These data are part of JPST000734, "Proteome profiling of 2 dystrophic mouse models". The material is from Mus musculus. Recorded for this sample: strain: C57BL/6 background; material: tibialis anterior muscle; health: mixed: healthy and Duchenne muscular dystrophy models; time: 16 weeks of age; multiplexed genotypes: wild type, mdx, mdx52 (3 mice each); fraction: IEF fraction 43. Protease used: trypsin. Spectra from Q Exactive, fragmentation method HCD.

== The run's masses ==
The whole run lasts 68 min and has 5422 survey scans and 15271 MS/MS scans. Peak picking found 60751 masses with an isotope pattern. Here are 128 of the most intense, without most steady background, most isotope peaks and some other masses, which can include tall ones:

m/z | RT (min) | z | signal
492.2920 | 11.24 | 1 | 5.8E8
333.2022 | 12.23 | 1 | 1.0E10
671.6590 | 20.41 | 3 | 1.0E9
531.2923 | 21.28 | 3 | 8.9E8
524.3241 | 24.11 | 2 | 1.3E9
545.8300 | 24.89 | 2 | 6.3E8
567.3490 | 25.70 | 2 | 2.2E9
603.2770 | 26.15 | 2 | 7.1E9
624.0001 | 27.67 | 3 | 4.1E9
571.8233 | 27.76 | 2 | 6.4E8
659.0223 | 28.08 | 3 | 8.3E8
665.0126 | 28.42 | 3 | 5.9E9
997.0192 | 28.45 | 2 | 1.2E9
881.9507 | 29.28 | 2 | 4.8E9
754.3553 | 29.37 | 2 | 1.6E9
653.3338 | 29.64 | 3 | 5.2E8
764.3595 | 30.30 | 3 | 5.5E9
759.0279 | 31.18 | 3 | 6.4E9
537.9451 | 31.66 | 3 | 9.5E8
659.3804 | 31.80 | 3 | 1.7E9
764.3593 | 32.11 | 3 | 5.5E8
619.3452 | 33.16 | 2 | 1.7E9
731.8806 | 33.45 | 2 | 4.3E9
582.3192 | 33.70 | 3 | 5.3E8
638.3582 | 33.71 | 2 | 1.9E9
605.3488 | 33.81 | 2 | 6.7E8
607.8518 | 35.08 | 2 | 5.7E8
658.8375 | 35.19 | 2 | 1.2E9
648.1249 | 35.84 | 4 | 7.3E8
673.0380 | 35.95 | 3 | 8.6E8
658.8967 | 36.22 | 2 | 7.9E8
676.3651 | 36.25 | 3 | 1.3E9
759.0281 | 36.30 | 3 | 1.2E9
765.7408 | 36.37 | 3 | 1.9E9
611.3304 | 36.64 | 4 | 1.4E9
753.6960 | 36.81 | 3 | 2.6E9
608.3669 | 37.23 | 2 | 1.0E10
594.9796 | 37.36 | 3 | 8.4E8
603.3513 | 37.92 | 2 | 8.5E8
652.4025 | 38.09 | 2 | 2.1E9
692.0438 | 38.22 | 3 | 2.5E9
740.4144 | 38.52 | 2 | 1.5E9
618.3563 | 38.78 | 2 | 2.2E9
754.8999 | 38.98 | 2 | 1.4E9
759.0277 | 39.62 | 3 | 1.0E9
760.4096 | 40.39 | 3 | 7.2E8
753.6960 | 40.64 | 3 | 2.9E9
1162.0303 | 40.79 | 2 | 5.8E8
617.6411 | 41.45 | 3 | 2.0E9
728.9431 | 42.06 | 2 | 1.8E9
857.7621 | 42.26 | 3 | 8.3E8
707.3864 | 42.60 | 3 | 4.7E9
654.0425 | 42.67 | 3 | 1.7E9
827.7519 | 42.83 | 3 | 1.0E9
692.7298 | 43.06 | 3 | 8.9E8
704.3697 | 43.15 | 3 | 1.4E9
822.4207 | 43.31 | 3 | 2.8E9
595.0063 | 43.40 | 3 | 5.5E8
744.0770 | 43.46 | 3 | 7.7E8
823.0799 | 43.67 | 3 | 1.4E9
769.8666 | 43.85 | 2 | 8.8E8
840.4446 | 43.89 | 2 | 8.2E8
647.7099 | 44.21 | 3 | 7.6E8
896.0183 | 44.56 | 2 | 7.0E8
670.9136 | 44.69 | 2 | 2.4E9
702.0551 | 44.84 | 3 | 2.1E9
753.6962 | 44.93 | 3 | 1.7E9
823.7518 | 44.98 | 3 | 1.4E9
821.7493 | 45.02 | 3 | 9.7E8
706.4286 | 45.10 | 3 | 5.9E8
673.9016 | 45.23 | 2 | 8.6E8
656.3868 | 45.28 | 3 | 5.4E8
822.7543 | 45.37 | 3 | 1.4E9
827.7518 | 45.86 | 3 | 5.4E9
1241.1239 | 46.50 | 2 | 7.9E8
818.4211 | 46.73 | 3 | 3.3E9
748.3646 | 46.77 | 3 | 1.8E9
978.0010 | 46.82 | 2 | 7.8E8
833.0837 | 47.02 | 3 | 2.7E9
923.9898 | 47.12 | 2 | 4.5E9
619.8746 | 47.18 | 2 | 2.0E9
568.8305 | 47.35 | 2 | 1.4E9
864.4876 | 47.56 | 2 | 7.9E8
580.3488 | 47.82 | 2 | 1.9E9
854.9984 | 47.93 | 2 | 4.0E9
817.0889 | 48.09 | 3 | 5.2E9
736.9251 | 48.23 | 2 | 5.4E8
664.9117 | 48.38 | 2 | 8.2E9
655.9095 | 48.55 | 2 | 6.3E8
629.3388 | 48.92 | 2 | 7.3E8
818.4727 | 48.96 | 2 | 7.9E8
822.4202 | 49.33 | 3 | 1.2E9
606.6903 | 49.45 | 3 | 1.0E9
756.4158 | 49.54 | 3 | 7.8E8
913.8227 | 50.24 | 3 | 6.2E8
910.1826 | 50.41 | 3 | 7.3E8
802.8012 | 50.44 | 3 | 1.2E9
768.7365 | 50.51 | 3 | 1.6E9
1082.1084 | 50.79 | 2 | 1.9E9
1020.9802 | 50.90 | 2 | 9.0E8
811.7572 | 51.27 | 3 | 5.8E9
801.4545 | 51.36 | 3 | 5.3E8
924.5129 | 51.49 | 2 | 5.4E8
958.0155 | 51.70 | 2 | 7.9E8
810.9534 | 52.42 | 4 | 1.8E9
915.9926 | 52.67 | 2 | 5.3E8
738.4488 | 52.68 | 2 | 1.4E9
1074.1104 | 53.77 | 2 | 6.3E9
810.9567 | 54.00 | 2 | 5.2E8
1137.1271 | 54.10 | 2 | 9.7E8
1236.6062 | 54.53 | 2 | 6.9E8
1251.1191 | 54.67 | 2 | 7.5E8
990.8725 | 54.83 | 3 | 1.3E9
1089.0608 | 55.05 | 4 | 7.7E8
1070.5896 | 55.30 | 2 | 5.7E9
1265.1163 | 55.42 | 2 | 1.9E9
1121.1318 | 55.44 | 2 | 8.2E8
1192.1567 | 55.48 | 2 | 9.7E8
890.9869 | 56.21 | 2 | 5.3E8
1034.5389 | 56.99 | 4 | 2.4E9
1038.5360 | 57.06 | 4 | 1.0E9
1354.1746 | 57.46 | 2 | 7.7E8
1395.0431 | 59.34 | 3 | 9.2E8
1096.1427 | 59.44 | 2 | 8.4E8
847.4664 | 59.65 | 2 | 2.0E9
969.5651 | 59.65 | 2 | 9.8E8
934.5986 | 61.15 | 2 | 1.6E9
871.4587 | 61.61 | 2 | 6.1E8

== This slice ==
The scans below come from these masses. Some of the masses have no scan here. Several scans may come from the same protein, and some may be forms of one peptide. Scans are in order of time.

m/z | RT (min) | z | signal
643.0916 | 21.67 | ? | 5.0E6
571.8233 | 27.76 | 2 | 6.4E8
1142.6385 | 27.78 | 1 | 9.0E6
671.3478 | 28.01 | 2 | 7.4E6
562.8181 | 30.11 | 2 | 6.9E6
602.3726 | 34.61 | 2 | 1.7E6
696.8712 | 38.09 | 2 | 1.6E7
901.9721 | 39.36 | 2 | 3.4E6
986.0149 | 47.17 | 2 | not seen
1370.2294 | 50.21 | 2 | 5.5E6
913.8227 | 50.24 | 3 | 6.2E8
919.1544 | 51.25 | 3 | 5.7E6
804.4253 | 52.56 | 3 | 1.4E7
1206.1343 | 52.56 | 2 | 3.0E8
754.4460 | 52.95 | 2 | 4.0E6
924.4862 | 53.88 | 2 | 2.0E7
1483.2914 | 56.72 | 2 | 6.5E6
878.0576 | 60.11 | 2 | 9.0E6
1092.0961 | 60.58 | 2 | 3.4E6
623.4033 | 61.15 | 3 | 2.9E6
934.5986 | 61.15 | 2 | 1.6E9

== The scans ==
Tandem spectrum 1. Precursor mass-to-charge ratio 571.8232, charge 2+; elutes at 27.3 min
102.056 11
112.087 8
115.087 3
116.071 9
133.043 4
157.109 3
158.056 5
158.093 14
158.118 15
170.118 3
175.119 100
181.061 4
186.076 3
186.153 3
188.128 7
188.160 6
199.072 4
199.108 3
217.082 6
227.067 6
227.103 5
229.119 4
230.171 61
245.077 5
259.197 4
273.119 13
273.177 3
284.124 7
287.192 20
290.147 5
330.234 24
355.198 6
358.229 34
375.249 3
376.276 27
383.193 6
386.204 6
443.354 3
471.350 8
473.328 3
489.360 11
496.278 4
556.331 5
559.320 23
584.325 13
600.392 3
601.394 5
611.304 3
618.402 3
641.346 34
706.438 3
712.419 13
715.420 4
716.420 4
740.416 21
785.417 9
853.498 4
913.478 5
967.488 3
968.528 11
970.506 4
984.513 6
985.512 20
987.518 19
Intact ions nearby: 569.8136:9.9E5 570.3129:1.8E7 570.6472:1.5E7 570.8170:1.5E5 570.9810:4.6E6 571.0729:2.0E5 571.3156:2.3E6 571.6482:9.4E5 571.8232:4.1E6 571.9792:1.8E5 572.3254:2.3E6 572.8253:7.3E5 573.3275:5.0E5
Assignments:
- y1, 175.12
- y2, 290.15
- y5, 559.32
- y7, 785.42
- b1, 287.19
- b2, 358.23
- b4, 584.33
- b5, 641.35
- b6, 740.42
- b7, 853.50
- b8, 968.53
- y1-H2O, 157.11
- y1-NH3, 158.09
- y2-NH3, 273.12
- y3-NH3, 386.20
- a1, 259.20
- a2, 330.23
- a4, 556.33
- a6, 712.42
- int PE-CO, 199.11
- int PE, 227.10
- int ID, 229.12
- int PEG, 284.12
- int PEGV, 383.19
- int PEGVI, 496.28
- int PEGVID, 611.30
- imm(E), 102.06
- imm(R-NH3), 112.09
- intact tag, 230.17
Top candidate: (+229.16)-GAPEGVIDR
Confidence in the match: confident
From: Sarcoplasmic/endoplasmic reticulum calcium ATPase 1 (Atp2a1, Q8R429) (or a close relative)

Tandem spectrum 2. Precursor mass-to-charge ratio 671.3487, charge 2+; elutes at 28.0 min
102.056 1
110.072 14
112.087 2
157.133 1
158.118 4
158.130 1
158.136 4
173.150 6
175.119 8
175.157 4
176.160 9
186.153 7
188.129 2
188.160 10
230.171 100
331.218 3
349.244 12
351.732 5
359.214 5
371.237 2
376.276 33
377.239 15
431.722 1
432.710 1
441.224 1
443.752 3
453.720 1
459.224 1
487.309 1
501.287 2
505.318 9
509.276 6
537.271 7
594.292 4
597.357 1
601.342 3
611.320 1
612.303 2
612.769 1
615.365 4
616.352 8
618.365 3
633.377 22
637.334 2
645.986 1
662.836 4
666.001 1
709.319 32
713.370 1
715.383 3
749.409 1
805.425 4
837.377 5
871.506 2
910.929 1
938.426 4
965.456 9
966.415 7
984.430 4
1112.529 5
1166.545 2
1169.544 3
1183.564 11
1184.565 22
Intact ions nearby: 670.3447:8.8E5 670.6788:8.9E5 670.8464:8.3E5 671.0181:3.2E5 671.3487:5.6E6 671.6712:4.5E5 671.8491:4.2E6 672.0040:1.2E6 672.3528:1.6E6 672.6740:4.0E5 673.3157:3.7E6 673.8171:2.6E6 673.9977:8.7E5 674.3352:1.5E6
Assignments:
- y1, 376.28
- y2, 505.32
- y3, 633.38
- y5, 805.43
- y6, 965.46
- b1, 377.24
- b2, 537.27
- b3, 594.29
- b4, 709.32
- b5, 837.38
- b6, 966.42
- y2-H2O, 487.31
- y3-H2O, 615.37
- y3-NH3, 616.35
- a1, 349.24
- a2, 509.28
- a6, 938.43
- p-NH3++, 662.84
- imm(E), 102.06
- intact tag, 230.17
Top candidate: (+229.16)-FC(+57.02)GDQEK(+229.16)
Confidence in the match: confident
From: GDP-fucose protein O-fucosyltransferase 2 (Pofut2, Q8VHI3)

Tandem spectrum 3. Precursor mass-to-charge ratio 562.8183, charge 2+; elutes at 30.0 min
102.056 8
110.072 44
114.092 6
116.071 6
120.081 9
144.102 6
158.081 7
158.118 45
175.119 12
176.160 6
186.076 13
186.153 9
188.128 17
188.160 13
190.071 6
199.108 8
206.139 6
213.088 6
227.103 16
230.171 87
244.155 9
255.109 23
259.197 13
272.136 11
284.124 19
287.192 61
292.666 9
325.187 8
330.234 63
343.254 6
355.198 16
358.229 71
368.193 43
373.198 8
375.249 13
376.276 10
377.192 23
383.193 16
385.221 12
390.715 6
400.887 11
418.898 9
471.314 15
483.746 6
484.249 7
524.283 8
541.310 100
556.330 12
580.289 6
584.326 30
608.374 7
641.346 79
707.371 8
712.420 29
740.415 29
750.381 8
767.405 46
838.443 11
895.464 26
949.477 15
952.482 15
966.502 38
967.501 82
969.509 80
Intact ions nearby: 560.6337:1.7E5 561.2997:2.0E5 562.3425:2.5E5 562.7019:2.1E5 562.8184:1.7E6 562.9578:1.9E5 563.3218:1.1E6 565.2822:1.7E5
Against scan 1, the neutral mass is about 18.01 Da lighter. The peaks in common include that scan's b1, b2, b4, b5, b6 and y1. Shifted by that mass: scan 1's y2 to 272.14, y5 to 541.31, y7 to 767.41.
Assignments:
- y1, 175.12
- y2, 272.14
- y3, 385.22
- y5, 541.31
- y7, 767.41
- y8, 838.44
- b1, 287.19
- b2, 358.23
- b4, 584.33
- b5, 641.35
- b6, 740.42
- y2-NH3, 255.11
- y3-NH3, 368.19
- y5-NH3, 524.28
- y7-NH3, 750.38
- a1, 259.20
- a2, 330.23
- a4, 556.33
- a6, 712.42
- int PE-CO, 199.11
- int PE, 227.10
- int PEG, 284.12
- int PEGV, 383.19
- imm(E), 102.06
- intact tag, 230.17
Top candidate: (+229.16)-GAPEGVID(-18.01)R
Confidence in the match: fairly confident
From: Sarcoplasmic/endoplasmic reticulum calcium ATPase 1 (Atp2a1, Q8R429) (or a close relative)

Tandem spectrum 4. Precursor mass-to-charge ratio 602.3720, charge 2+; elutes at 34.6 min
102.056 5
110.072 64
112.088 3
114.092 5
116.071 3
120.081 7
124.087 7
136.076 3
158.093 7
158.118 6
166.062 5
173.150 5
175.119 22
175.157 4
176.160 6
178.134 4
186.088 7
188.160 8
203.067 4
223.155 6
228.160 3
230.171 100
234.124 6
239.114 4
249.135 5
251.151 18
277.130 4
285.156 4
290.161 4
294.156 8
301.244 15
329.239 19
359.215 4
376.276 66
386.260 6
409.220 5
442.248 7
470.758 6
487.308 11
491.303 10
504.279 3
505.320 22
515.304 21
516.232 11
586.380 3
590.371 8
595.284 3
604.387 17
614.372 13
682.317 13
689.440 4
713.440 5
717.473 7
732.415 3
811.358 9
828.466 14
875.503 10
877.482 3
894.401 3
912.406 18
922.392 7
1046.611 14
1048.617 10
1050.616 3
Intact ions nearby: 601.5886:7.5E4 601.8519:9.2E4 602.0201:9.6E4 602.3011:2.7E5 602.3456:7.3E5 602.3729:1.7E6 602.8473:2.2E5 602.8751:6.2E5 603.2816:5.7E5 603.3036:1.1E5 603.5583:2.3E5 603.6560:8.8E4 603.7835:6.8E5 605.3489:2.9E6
Assignments:
- y1, 376.28
- y2, 491.30
- y3, 590.37
- y4, 689.44
- y6, 875.50
- b1, 329.24
- b2, 386.26
- b3, 515.30
- b4, 614.37
- b5, 713.44
- b6, 828.47
- a1, 301.24
- a3, 487.31
- a4, 586.38
- imm(E), 102.06
- intact tag, 230.17
Top candidate: (+229.16)-VGEVVDK(+229.16)
Confidence in the match: confident
From: Protein SAAL1 (Saal1, Q9D2C2)

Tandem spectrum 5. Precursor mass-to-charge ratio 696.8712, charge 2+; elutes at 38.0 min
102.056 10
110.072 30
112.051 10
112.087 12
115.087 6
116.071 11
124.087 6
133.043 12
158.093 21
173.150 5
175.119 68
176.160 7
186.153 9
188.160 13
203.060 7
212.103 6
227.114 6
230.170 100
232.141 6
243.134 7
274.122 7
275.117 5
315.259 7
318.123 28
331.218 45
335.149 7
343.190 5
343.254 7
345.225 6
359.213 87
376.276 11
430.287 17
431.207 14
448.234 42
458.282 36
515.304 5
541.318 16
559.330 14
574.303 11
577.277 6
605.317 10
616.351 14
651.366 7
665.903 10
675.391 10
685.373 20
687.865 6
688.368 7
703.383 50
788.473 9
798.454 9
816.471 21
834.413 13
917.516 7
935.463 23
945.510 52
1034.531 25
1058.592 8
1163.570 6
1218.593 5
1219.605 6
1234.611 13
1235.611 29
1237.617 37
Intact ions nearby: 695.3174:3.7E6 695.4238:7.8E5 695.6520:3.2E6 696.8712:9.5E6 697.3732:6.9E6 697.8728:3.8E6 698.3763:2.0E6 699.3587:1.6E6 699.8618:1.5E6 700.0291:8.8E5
Assignments:
- y1, 175.12
- y2, 335.15
- y3, 448.23
- y4, 577.28
- y7, 834.41
- y8, 935.46
- y9, 1034.53
- b1, 359.21
- b2, 458.28
- b3, 559.33
- b4, 616.35
- b5, 703.38
- b6, 816.47
- b7, 945.51
- b8, 1058.59
- y1-NH3, 158.09
- y2-NH3, 318.12
- y3-NH3, 431.21
- b3-H2O, 541.32
- b5-H2O, 685.37
- b6-H2O, 798.45
- a1, 331.22
- a2, 430.29
- a5, 675.39
- a6, 788.47
- a7, 917.52
- p-H2O++, 687.87
- int IQ(+0.98), 243.13
- int LC(+57.02), 274.12
- imm(E), 102.06
- imm(R-NH3), 112.09
- imm(C(cam)), 133.04
- intact tag, 230.17
- p-H2O++ isotope, 688.37
Top candidate: (+229.16)-EVTGSIQ(+0.98)LC(+57.02)R
Confidence in the match: confident
From: Sarcoplasmic/endoplasmic reticulum calcium ATPase 1 (Atp2a1, Q8R429)

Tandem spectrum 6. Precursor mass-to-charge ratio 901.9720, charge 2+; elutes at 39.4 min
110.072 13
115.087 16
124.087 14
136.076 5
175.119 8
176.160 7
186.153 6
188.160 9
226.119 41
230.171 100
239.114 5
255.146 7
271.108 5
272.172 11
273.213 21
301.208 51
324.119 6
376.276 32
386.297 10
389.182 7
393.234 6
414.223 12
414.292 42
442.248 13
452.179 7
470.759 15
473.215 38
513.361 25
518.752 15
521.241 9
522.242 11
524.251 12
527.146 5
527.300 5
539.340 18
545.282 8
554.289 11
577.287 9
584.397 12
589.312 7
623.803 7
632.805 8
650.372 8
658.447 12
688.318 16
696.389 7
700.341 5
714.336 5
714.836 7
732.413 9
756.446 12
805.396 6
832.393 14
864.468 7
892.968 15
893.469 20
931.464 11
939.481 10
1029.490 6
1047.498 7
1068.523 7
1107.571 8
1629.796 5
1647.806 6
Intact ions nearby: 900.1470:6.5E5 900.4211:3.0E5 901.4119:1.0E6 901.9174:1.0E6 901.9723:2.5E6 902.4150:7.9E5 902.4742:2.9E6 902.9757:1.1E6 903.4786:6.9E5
Assignments: no ion series assigned
Top candidate: no reliable match

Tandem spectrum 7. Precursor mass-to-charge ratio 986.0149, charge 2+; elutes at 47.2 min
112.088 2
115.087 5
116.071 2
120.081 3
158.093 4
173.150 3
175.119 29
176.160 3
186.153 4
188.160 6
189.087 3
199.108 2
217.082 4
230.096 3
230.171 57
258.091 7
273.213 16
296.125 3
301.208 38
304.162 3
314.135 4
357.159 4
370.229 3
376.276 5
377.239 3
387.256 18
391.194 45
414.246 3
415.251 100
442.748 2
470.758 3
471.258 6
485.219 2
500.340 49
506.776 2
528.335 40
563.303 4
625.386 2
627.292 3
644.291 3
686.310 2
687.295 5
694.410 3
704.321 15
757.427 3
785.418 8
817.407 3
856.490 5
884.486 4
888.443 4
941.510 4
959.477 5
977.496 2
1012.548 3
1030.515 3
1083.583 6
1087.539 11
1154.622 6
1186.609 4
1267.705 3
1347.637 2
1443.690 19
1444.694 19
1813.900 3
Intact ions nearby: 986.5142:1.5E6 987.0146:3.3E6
Assignments:
- y1, 175.12
- y2, 304.16
- y3, 391.19
- y6, 704.32
- y7, 817.41
- y8, 888.44
- y9, 959.48
- y10, 1030.52
- y11, 1087.54
- y12, 1186.61
- y14, 1443.69
- b1, 301.21
- b2, 415.25
- b3, 528.34
- b4, 625.39
- b5, 785.42
- b6, 884.49
- b7, 941.51
- b8, 1012.55
- b9, 1083.58
- b10, 1154.62
- b11, 1267.71
- y1-NH3, 158.09
- y6-H2O, 686.31
- y6-NH3, 687.30
- a1, 273.21
- a2, 387.26
- a3, 500.34
- a5, 757.43
- a6, 856.49
- p-NH3++, 977.50
- int TD-CO, 189.09
- int PT, 199.11
- int TD, 217.08
- int PC(+57.02)-CO, 230.10
- int PC(+57.02), 258.09
- int PTD-H2O, 296.13
- int PTD, 314.14
- int PC(+57.02)V, 357.16
- int NLPC(+57.02), 485.22
- imm(R-NH3), 112.09
- intact tag, 230.17
- y14 isotope, 1444.69
Top candidate: (+229.16)-ANLPC(+57.02)VGAAALPTDSER
Confidence in the match: confident
From: Cysteine protease (Atg4b, A0A0R4J065)

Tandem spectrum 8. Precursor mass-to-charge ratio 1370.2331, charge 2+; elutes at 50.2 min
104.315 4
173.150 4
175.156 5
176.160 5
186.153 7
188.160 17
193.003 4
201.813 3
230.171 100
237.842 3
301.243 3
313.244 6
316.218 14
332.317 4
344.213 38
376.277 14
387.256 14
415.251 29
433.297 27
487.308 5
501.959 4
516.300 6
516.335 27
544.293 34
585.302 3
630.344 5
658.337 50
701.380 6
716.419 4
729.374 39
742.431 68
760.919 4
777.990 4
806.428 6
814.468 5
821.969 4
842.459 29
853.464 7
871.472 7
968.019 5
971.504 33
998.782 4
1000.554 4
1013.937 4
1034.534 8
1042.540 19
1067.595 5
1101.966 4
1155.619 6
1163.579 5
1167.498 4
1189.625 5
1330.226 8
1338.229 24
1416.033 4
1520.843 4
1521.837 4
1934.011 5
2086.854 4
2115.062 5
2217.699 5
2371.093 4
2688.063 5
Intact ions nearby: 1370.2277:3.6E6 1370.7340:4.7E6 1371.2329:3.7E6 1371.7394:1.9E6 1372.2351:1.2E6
Assignments:
- y1, 376.28
- y2, 433.30
- y5, 806.43
- b1, 344.21
- b2, 415.25
- b3, 544.29
- b4, 658.34
- b5, 729.37
- b6, 842.46
- b7, 971.50
- b8, 1042.54
- b9, 1155.62
- y3-CH4SO, 516.34
- y5-CH4SO, 742.43
- y6-CH4SO, 871.47
- y7-CH4SO, 1034.53
- y8-CH4SO, 1163.58
- y9-CH4SO, 1520.84
- y17-H2O++, 1189.63
- a1, 316.22
- a2, 387.26
- a3, 516.30
- a4, 630.34
- a5, 701.38
- a6, 814.47
- p-CH4SO++, 1338.23
- int K(+229.16)E, 487.31
- intact tag, 230.17
- y9-CH4SO isotope, 1521.84
Top candidate: (+229.16)-NAENAIEALK(+229.16)EYEPEM(+15.99)GK(+229.16)
Confidence in the match: confident
From: Sarcoplasmic/endoplasmic reticulum calcium ATPase 1 (Atp2a1, Q8R429) (or a close relative)

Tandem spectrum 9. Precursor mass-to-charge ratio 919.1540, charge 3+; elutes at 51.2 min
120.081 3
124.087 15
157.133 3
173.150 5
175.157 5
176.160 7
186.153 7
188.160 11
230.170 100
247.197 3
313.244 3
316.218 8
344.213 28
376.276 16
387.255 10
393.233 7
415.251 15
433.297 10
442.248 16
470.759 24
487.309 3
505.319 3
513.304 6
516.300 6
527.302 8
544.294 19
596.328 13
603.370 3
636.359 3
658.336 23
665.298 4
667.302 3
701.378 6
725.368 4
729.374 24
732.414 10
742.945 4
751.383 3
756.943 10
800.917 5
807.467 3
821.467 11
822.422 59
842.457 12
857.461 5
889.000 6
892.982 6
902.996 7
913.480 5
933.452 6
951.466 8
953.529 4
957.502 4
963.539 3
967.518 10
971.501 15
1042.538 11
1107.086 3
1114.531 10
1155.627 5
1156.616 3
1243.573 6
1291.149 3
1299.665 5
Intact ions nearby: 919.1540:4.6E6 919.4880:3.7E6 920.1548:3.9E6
Against scan 8, the neutral mass is about 15.99 Da heavier. Recurring here: scan 8's b4, b5, b6, b7, b8, b9, y1 and y2. Shifted by that mass: that scan's y5 to 822.42.
Assignments:
- y1, 376.28
- y2, 433.30
- y3, 596.33
- y4, 725.37
- y5, 822.42
- y6, 951.47
- y7, 1114.53
- y8, 1243.57
- y9++, 800.92
- y10++, 857.46
- y11++, 892.98
- y12++, 957.50
- b1, 344.21
- b2, 415.25
- b3, 544.29
- b4, 658.34
- b5, 729.37
- b6, 842.46
- b7, 971.50
- b8, 1042.54
- b9, 1155.63
- b10++, 756.94
- b11++, 821.47
- b12++, 903.00
- b13++, 967.52
- y6-H2O, 933.45
- a1, 316.22
- a2, 387.26
- a3, 516.30
- a5, 701.38
- p-NH3+++, 913.48
- int K(+229.16)E, 487.31
- intact tag, 230.17
Top candidate: (+229.16)-NAENAIEALK(+229.16)EYEPEM(+31.99)GK(+229.16)
Confidence in the match: fairly confident
From: Sarcoplasmic/endoplasmic reticulum calcium ATPase 1 (Atp2a1, Q8R429) (or a close relative)

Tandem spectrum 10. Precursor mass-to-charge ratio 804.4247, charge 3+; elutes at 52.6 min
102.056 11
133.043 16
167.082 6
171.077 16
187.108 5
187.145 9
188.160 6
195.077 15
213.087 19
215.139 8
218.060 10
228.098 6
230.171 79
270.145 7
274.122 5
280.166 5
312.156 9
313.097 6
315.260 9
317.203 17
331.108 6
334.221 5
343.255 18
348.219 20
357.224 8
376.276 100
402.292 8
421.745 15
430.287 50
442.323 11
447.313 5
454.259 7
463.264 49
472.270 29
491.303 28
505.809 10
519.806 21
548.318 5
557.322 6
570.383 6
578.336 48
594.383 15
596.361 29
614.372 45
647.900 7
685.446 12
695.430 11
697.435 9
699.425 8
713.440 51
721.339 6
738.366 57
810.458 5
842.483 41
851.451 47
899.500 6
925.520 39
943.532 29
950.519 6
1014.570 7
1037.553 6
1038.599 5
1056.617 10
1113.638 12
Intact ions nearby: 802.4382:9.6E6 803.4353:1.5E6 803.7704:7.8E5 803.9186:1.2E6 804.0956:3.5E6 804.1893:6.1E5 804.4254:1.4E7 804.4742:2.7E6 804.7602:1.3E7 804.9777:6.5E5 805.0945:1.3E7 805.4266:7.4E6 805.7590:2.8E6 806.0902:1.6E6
Assignments:
- y1, 376.28
- y2, 491.30
- y3, 578.34
- y4, 738.37
- y5, 851.45
- y6, 950.52
- y7, 1037.55
- b1, 317.20
- b2, 430.29
- b4, 614.37
- b5, 713.44
- b6, 842.48
- b7, 943.53
- b8, 1056.62
- b9, 1113.64
- y4-NH3, 721.34
- b4-H2O, 596.36
- b5-H2O, 695.43
- b7-H2O, 925.52
- b8-H2O, 1038.60
- a2, 402.29
- a5, 685.45
- int SV, 187.11
- int TL-CO, 187.15
- int TL, 215.14
- int GC(+57.02), 218.06
- int IC(+57.02), 274.12
- imm(E), 102.06
- imm(C(cam)), 133.04
- intact tag, 230.17
Top candidate: (+229.16)-SLPSVETLGC(+57.02)TSVIC(+57.02)SDK(+229.16)
Confidence in the match: confident
From: Sarcoplasmic/endoplasmic reticulum calcium ATPase 1 (Atp2a1, Q8R429) (or a close relative)
Likely also present: (+229.16)-LVQEVTDFAK(+229.16) [z=2] - b2 442.32, y2 447.31, b3 570.38, y3 594.38, b4 699.43, y5 810.46, b7 1014.57

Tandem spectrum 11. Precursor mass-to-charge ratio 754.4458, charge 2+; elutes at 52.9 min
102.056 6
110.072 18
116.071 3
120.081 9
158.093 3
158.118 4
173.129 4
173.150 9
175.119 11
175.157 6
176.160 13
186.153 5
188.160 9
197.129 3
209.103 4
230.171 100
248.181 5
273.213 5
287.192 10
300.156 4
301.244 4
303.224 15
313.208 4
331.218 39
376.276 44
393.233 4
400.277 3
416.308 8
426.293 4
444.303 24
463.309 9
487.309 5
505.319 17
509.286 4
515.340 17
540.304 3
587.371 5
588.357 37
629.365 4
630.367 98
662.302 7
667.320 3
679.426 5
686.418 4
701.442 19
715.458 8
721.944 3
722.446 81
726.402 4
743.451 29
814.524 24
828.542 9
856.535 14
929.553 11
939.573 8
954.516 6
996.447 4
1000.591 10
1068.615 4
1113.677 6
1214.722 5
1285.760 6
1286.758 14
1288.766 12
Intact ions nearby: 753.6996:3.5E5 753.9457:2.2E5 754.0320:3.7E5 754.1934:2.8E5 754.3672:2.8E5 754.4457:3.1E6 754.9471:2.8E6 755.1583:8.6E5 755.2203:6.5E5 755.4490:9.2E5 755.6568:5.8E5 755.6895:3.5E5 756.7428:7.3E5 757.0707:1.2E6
Assignments:
- y1, 376.28
- y2, 505.32
- b1, 331.22
- b2, 444.30
- b3, 515.34
- b4, 630.37
- b5, 743.45
- b6, 856.54
- y2-H2O, 487.31
- y3-CH4SO, 588.36
- y4-CH4SO, 701.44
- y5-CH4SO, 814.52
- y6-CH4SO, 929.55
- y7-CH4SO, 1000.59
- y8-CH4SO, 1113.68
- b2-H2O, 426.29
- b7-CH4SO, 939.57
- b8-CH4SO, 1068.62
- a1, 303.22
- a2, 416.31
- a5, 715.46
- a6, 828.54
- p-CH4SO++, 722.45
- int LAD, 300.16
- imm(E), 102.06
- intact tag, 230.17
Top candidate: (+229.16)-TLADIIM(+15.99)EK(+229.16)
Confidence in the match: confident
From: Bystin (Bysl, O54825)

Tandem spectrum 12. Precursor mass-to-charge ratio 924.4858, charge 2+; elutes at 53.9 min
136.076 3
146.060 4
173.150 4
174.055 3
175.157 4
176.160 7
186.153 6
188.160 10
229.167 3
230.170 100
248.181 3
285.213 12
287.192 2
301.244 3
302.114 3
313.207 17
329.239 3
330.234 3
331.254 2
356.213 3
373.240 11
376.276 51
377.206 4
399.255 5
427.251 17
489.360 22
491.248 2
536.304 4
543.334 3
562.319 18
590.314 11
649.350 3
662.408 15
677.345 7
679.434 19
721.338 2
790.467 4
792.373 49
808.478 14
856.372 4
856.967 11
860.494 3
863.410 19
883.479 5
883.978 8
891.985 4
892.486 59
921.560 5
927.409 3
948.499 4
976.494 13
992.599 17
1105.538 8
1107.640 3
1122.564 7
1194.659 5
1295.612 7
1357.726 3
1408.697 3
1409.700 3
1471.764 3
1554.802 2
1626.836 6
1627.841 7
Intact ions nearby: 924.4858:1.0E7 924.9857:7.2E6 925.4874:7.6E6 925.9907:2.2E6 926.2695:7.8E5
Assignments:
- y1, 376.28
- y2, 489.36
- y3, 679.43
- y4, 808.48
- y5, 921.56
- y6, 992.60
- y8, 1194.66
- y9, 1357.73
- y10, 1471.76
- b1, 377.21
- b2, 491.25
- b5, 856.37
- b6, 927.41
- y3-NH3, 662.41
- y4-H2O, 790.47
- b2-CH4SO, 427.25
- b3-CH4SO, 590.31
- b4-CH4SO, 677.35
- b5-CH4SO, 792.37
- b6-CH4SO, 863.41
- b7-CH4SO, 976.49
- b8-CH4SO, 1105.54
- b9-CH4SO, 1295.61
- b10-CH4SO, 1408.70
- p-CH4SO++, 892.49
- imm(Y), 136.08
- intact tag, 230.17
- b10-CH4SO isotope, 1409.70
Top candidate: (+229.16)-M(+15.99)NYSDAIEW(+3.99)LK(+229.16)
Confidence in the match: fairly confident
From: Asparagine--tRNA ligase, cytoplasmic (Nars1, Q8BP47)

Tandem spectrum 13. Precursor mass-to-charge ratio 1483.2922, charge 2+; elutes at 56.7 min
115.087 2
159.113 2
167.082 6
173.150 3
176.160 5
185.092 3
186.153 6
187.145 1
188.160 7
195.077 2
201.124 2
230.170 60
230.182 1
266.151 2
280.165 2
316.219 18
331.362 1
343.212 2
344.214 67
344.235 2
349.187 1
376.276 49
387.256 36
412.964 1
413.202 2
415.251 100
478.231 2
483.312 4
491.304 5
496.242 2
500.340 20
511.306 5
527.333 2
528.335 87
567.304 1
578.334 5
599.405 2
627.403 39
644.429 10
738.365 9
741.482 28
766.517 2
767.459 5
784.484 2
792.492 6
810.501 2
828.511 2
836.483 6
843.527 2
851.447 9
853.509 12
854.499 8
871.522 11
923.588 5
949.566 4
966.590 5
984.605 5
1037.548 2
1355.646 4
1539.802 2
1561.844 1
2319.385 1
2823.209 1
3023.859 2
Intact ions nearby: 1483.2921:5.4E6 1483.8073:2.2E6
Against scan 10, this peptide measures about 554.32 Da heavier. The peaks in common include scan 10's y1, y2, y3, y4, y5 and y7. Moved by the same mass: that scan's b1 to 871.52 (b6 here), b2 to 984.61 (b7 here).
Assignments:
- y1, 376.28
- y2, 491.30
- y3, 578.33
- y4, 738.37
- y5, 851.45
- y7, 1037.55
- y10, 1355.65
- b1, 344.21
- b2, 415.25
- b3, 528.34
- b4, 627.40
- b5, 784.48
- b6, 871.52
- b7, 984.61
- b3-NH3, 511.31
- b5-NH3, 767.46
- b6-H2O, 853.51
- b6-NH3, 854.50
- b7-H2O, 966.59
- a1, 316.22
- a2, 387.26
- a3, 500.34
- a4, 599.41
- a6, 843.53
- int PS-H2O, 167.08
- int PS, 185.09
- int SL, 201.12
- int PSVE, 413.20
- intact tag, 230.17
Top candidate: (+229.16)-NAIVR(+0.98)SLPSVETLGC(+57.02)TSVIC(+57.02)SDK(+229.16)
Confidence in the match: fairly confident
From: Sarcoplasmic/endoplasmic reticulum calcium ATPase 1 (Atp2a1, Q8R429) (or a close relative)

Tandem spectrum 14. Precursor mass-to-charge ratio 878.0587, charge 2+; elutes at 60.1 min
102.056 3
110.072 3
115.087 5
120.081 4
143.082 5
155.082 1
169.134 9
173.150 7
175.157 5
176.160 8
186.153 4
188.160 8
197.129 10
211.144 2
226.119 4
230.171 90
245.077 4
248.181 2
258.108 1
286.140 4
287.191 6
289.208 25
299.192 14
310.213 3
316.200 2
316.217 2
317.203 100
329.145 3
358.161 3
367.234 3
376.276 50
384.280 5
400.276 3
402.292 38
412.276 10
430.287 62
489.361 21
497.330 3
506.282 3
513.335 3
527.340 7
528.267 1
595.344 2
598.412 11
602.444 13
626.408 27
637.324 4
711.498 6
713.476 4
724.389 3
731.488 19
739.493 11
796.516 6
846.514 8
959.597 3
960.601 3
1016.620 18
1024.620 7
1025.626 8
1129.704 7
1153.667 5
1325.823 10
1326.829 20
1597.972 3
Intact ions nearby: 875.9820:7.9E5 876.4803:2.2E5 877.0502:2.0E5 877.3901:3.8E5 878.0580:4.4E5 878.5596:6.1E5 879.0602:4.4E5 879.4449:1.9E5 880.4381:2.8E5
Assignments:
- y1, 376.28
- y2, 489.36
- y3, 602.44
- y4, 731.49
- y5, 846.51
- y6, 959.60
- y7, 1016.62
- y8, 1129.70
- y10, 1325.82
- b1, 317.20
- b2, 430.29
- b3, 527.34
- b4, 626.41
- b5, 739.49
- b6, 796.52
- b8, 1024.62
- b9, 1153.67
- y4-H2O, 713.48
- b2-H2O, 412.28
- a1, 289.21
- a2, 402.29
- a4, 598.41
- a5, 711.50
- int PV-CO, 169.13
- int PV, 197.13
- int LP, 211.14
- int DE, 245.08
- int GLD, 286.14
- int LPV, 310.21
- int LDE, 358.16
- int PVIG, 367.23
- int PVIGLD, 595.34
- imm(E), 102.06
- intact tag, 230.17
- y6 isotope, 960.60
- b8 isotope, 1025.63
Top candidate: (+229.16)-SLPVIGLDELLK(+229.16)
Confidence in the match: confident
From: Sarcoplasmic/endoplasmic reticulum calcium ATPase 1 (Atp2a1, Q8R429)

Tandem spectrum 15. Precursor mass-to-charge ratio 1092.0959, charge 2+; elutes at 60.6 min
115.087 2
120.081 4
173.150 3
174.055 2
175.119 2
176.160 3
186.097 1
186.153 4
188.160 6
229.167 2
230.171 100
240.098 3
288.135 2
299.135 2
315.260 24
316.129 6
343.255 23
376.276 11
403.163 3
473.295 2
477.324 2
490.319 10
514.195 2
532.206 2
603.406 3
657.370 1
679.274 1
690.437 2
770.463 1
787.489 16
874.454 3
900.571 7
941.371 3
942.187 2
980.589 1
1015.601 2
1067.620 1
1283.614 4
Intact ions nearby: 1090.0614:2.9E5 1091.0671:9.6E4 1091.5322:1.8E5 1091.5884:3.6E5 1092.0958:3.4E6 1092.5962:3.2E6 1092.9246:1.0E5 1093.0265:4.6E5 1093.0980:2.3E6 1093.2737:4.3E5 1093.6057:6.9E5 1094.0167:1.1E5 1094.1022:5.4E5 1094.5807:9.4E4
Assignments:
- y1, 376.28
- y2, 490.32
- y3, 603.41
- y4, 690.44
- y5, 787.49
- y6, 900.57
- y7, 1015.60
- b1, 343.26
- b5, 874.45
- b8, 1283.61
- y2-NH3, 473.30
- y5-NH3, 770.46
- a1, 315.26
- int PW(+31.99)-CO, 288.14
- int PW(+31.99), 316.13
- int PW(+31.99)S, 403.16
- int PW(+31.99)SE, 532.21
- int PW(+31.99)SEF, 679.27
- imm(F), 120.08
- intact tag, 230.17
Top candidate: (+229.16)-IPW(+31.99)SEFFDLPSLNK(+229.16)
Confidence in the match: fairly confident
From: GDP-fucose protein O-fucosyltransferase 2 (Pofut2, Q8VHI3)

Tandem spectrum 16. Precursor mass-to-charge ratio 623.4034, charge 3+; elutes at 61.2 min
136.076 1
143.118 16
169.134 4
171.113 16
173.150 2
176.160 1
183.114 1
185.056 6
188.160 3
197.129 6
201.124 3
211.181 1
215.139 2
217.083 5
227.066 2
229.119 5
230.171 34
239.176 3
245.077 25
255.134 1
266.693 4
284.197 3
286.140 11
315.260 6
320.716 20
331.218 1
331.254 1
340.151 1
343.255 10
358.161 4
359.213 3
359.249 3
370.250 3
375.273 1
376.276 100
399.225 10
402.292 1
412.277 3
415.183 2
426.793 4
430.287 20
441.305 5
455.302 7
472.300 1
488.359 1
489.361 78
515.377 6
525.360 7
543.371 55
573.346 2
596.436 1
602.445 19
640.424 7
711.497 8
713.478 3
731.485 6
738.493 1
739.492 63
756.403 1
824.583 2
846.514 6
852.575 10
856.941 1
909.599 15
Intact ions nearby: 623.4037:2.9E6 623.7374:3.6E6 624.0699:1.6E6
Relative to scan 14, this peptide measures about 113.09 Da heavier. The peaks in common include scan 14's y1, y2, y3, y4 and y5. Moved by the same mass: scan 14's b1 to 430.29 (b2 here), b2 to 543.37 (b3 here), b3 to 640.42 (b4 here), b4 to 739.49 (b5 here), b5 to 852.58 (b6 here).
Assignments:
- y1, 376.28
- y2, 489.36
- y3, 602.45
- y4, 731.49
- y5, 846.51
- b1, 343.26
- b2, 430.29
- b3, 543.37
- b4, 640.42
- b5, 739.49
- b6, 852.58
- b7, 909.60
- y1-NH3, 359.25
- y4-H2O, 713.48
- b2-H2O, 412.28
- b3-H2O, 525.36
- a1, 315.26
- a2, 402.29
- a3, 515.38
- a5, 711.50
- a6, 824.58
- int IG-CO, 143.12
- int PV-CO, 169.13
- int IG, 171.11
- int SL-H2O, 183.11
- int PV, 197.13
- int SL, 201.12
- int DE-CO, 217.08
- int DE-H2O, 227.07
- int LD, 229.12
- int DE, 245.08
- int IGL, 284.20
- int GLD, 286.14
- int LDE-H2O, 340.15
- int LDE, 358.16
- int IGLD, 399.23
- int GLDE, 415.18
- intact tag, 230.17
Top candidate: (+229.16)-ISLPVIGLDELLK(+229.16)
Confidence in the match: confident
From: Sarcoplasmic/endoplasmic reticulum calcium ATPase 1 (Atp2a1, Q8R429)

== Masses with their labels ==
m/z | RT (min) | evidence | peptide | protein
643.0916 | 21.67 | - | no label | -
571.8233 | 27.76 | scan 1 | (+229.16)-GAPEGVIDR | Atp2a1 (or a close relative)
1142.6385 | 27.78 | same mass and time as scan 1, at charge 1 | (+229.16)-GAPEGVIDR | Atp2a1 (or a close relative)
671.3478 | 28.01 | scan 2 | (+229.16)-FC(+57.02)GDQEK(+229.16) | Pofut2
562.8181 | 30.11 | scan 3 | (+229.16)-GAPEGVID(-18.01)R | Atp2a1 (or a close relative)
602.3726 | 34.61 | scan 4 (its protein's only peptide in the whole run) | (+229.16)-VGEVVDK(+229.16) | Saal1 (rests on one peptide)
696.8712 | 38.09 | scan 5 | (+229.16)-EVTGSIQ(+0.98)LC(+57.02)R | Atp2a1
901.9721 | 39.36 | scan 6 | no label | -
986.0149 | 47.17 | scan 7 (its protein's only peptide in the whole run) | (+229.16)-ANLPC(+57.02)VGAAALPTDSER | Atg4b (rests on one peptide)
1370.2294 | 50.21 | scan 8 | (+229.16)-NAENAIEALK(+229.16)EYEPEM(+15.99)GK(+229.16) | Atp2a1 (or a close relative)
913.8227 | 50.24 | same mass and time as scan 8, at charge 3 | (+229.16)-NAENAIEALK(+229.16)EYEPEM(+15.99)GK(+229.16) | Atp2a1 (or a close relative)
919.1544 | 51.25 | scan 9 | (+229.16)-NAENAIEALK(+229.16)EYEPEM(+31.99)GK(+229.16) | Atp2a1 (or a close relative)
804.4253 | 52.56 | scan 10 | (+229.16)-SLPSVETLGC(+57.02)TSVIC(+57.02)SDK(+229.16) | Atp2a1 (or a close relative)
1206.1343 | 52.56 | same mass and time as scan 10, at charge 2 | (+229.16)-SLPSVETLGC(+57.02)TSVIC(+57.02)SDK(+229.16) | Atp2a1 (or a close relative)
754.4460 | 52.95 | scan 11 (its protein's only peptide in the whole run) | (+229.16)-TLADIIM(+15.99)EK(+229.16) | Bysl (rests on one peptide)
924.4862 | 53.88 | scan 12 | (+229.16)-M(+15.99)NYSDAIEW(+3.99)LK(+229.16) | Nars1
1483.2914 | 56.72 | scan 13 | (+229.16)-NAIVR(+0.98)SLPSVETLGC(+57.02)TSVIC(+57.02)SDK(+229.16) | Atp2a1 (or a close relative)
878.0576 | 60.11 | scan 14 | (+229.16)-SLPVIGLDELLK(+229.16) | Atp2a1
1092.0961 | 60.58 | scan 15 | (+229.16)-IPW(+31.99)SEFFDLPSLNK(+229.16) | Pofut2
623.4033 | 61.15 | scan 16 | (+229.16)-ISLPVIGLDELLK(+229.16) | Atp2a1
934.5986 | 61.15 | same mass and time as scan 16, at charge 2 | (+229.16)-ISLPVIGLDELLK(+229.16) | Atp2a1

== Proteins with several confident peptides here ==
- Scans 1, 3, 5, 8, 9, 10, 13, 14 and 16: 7 peptides of Sarcoplasmic/endoplasmic reticulum calcium ATPase 1 (Atp2a1, Q8R429). These scans cover residues 111-128, 330-352, 516-524, 606-615 and 973-985 of its 994 residues. 4 of the peptides could also come from a close relative.
- Scans 2 and 15: 2 peptides of GDP-fucose protein O-fucosyltransferase 2 (Pofut2, Q8VHI3). These scans cover residues 102-115 and 411-417 of its 429 residues.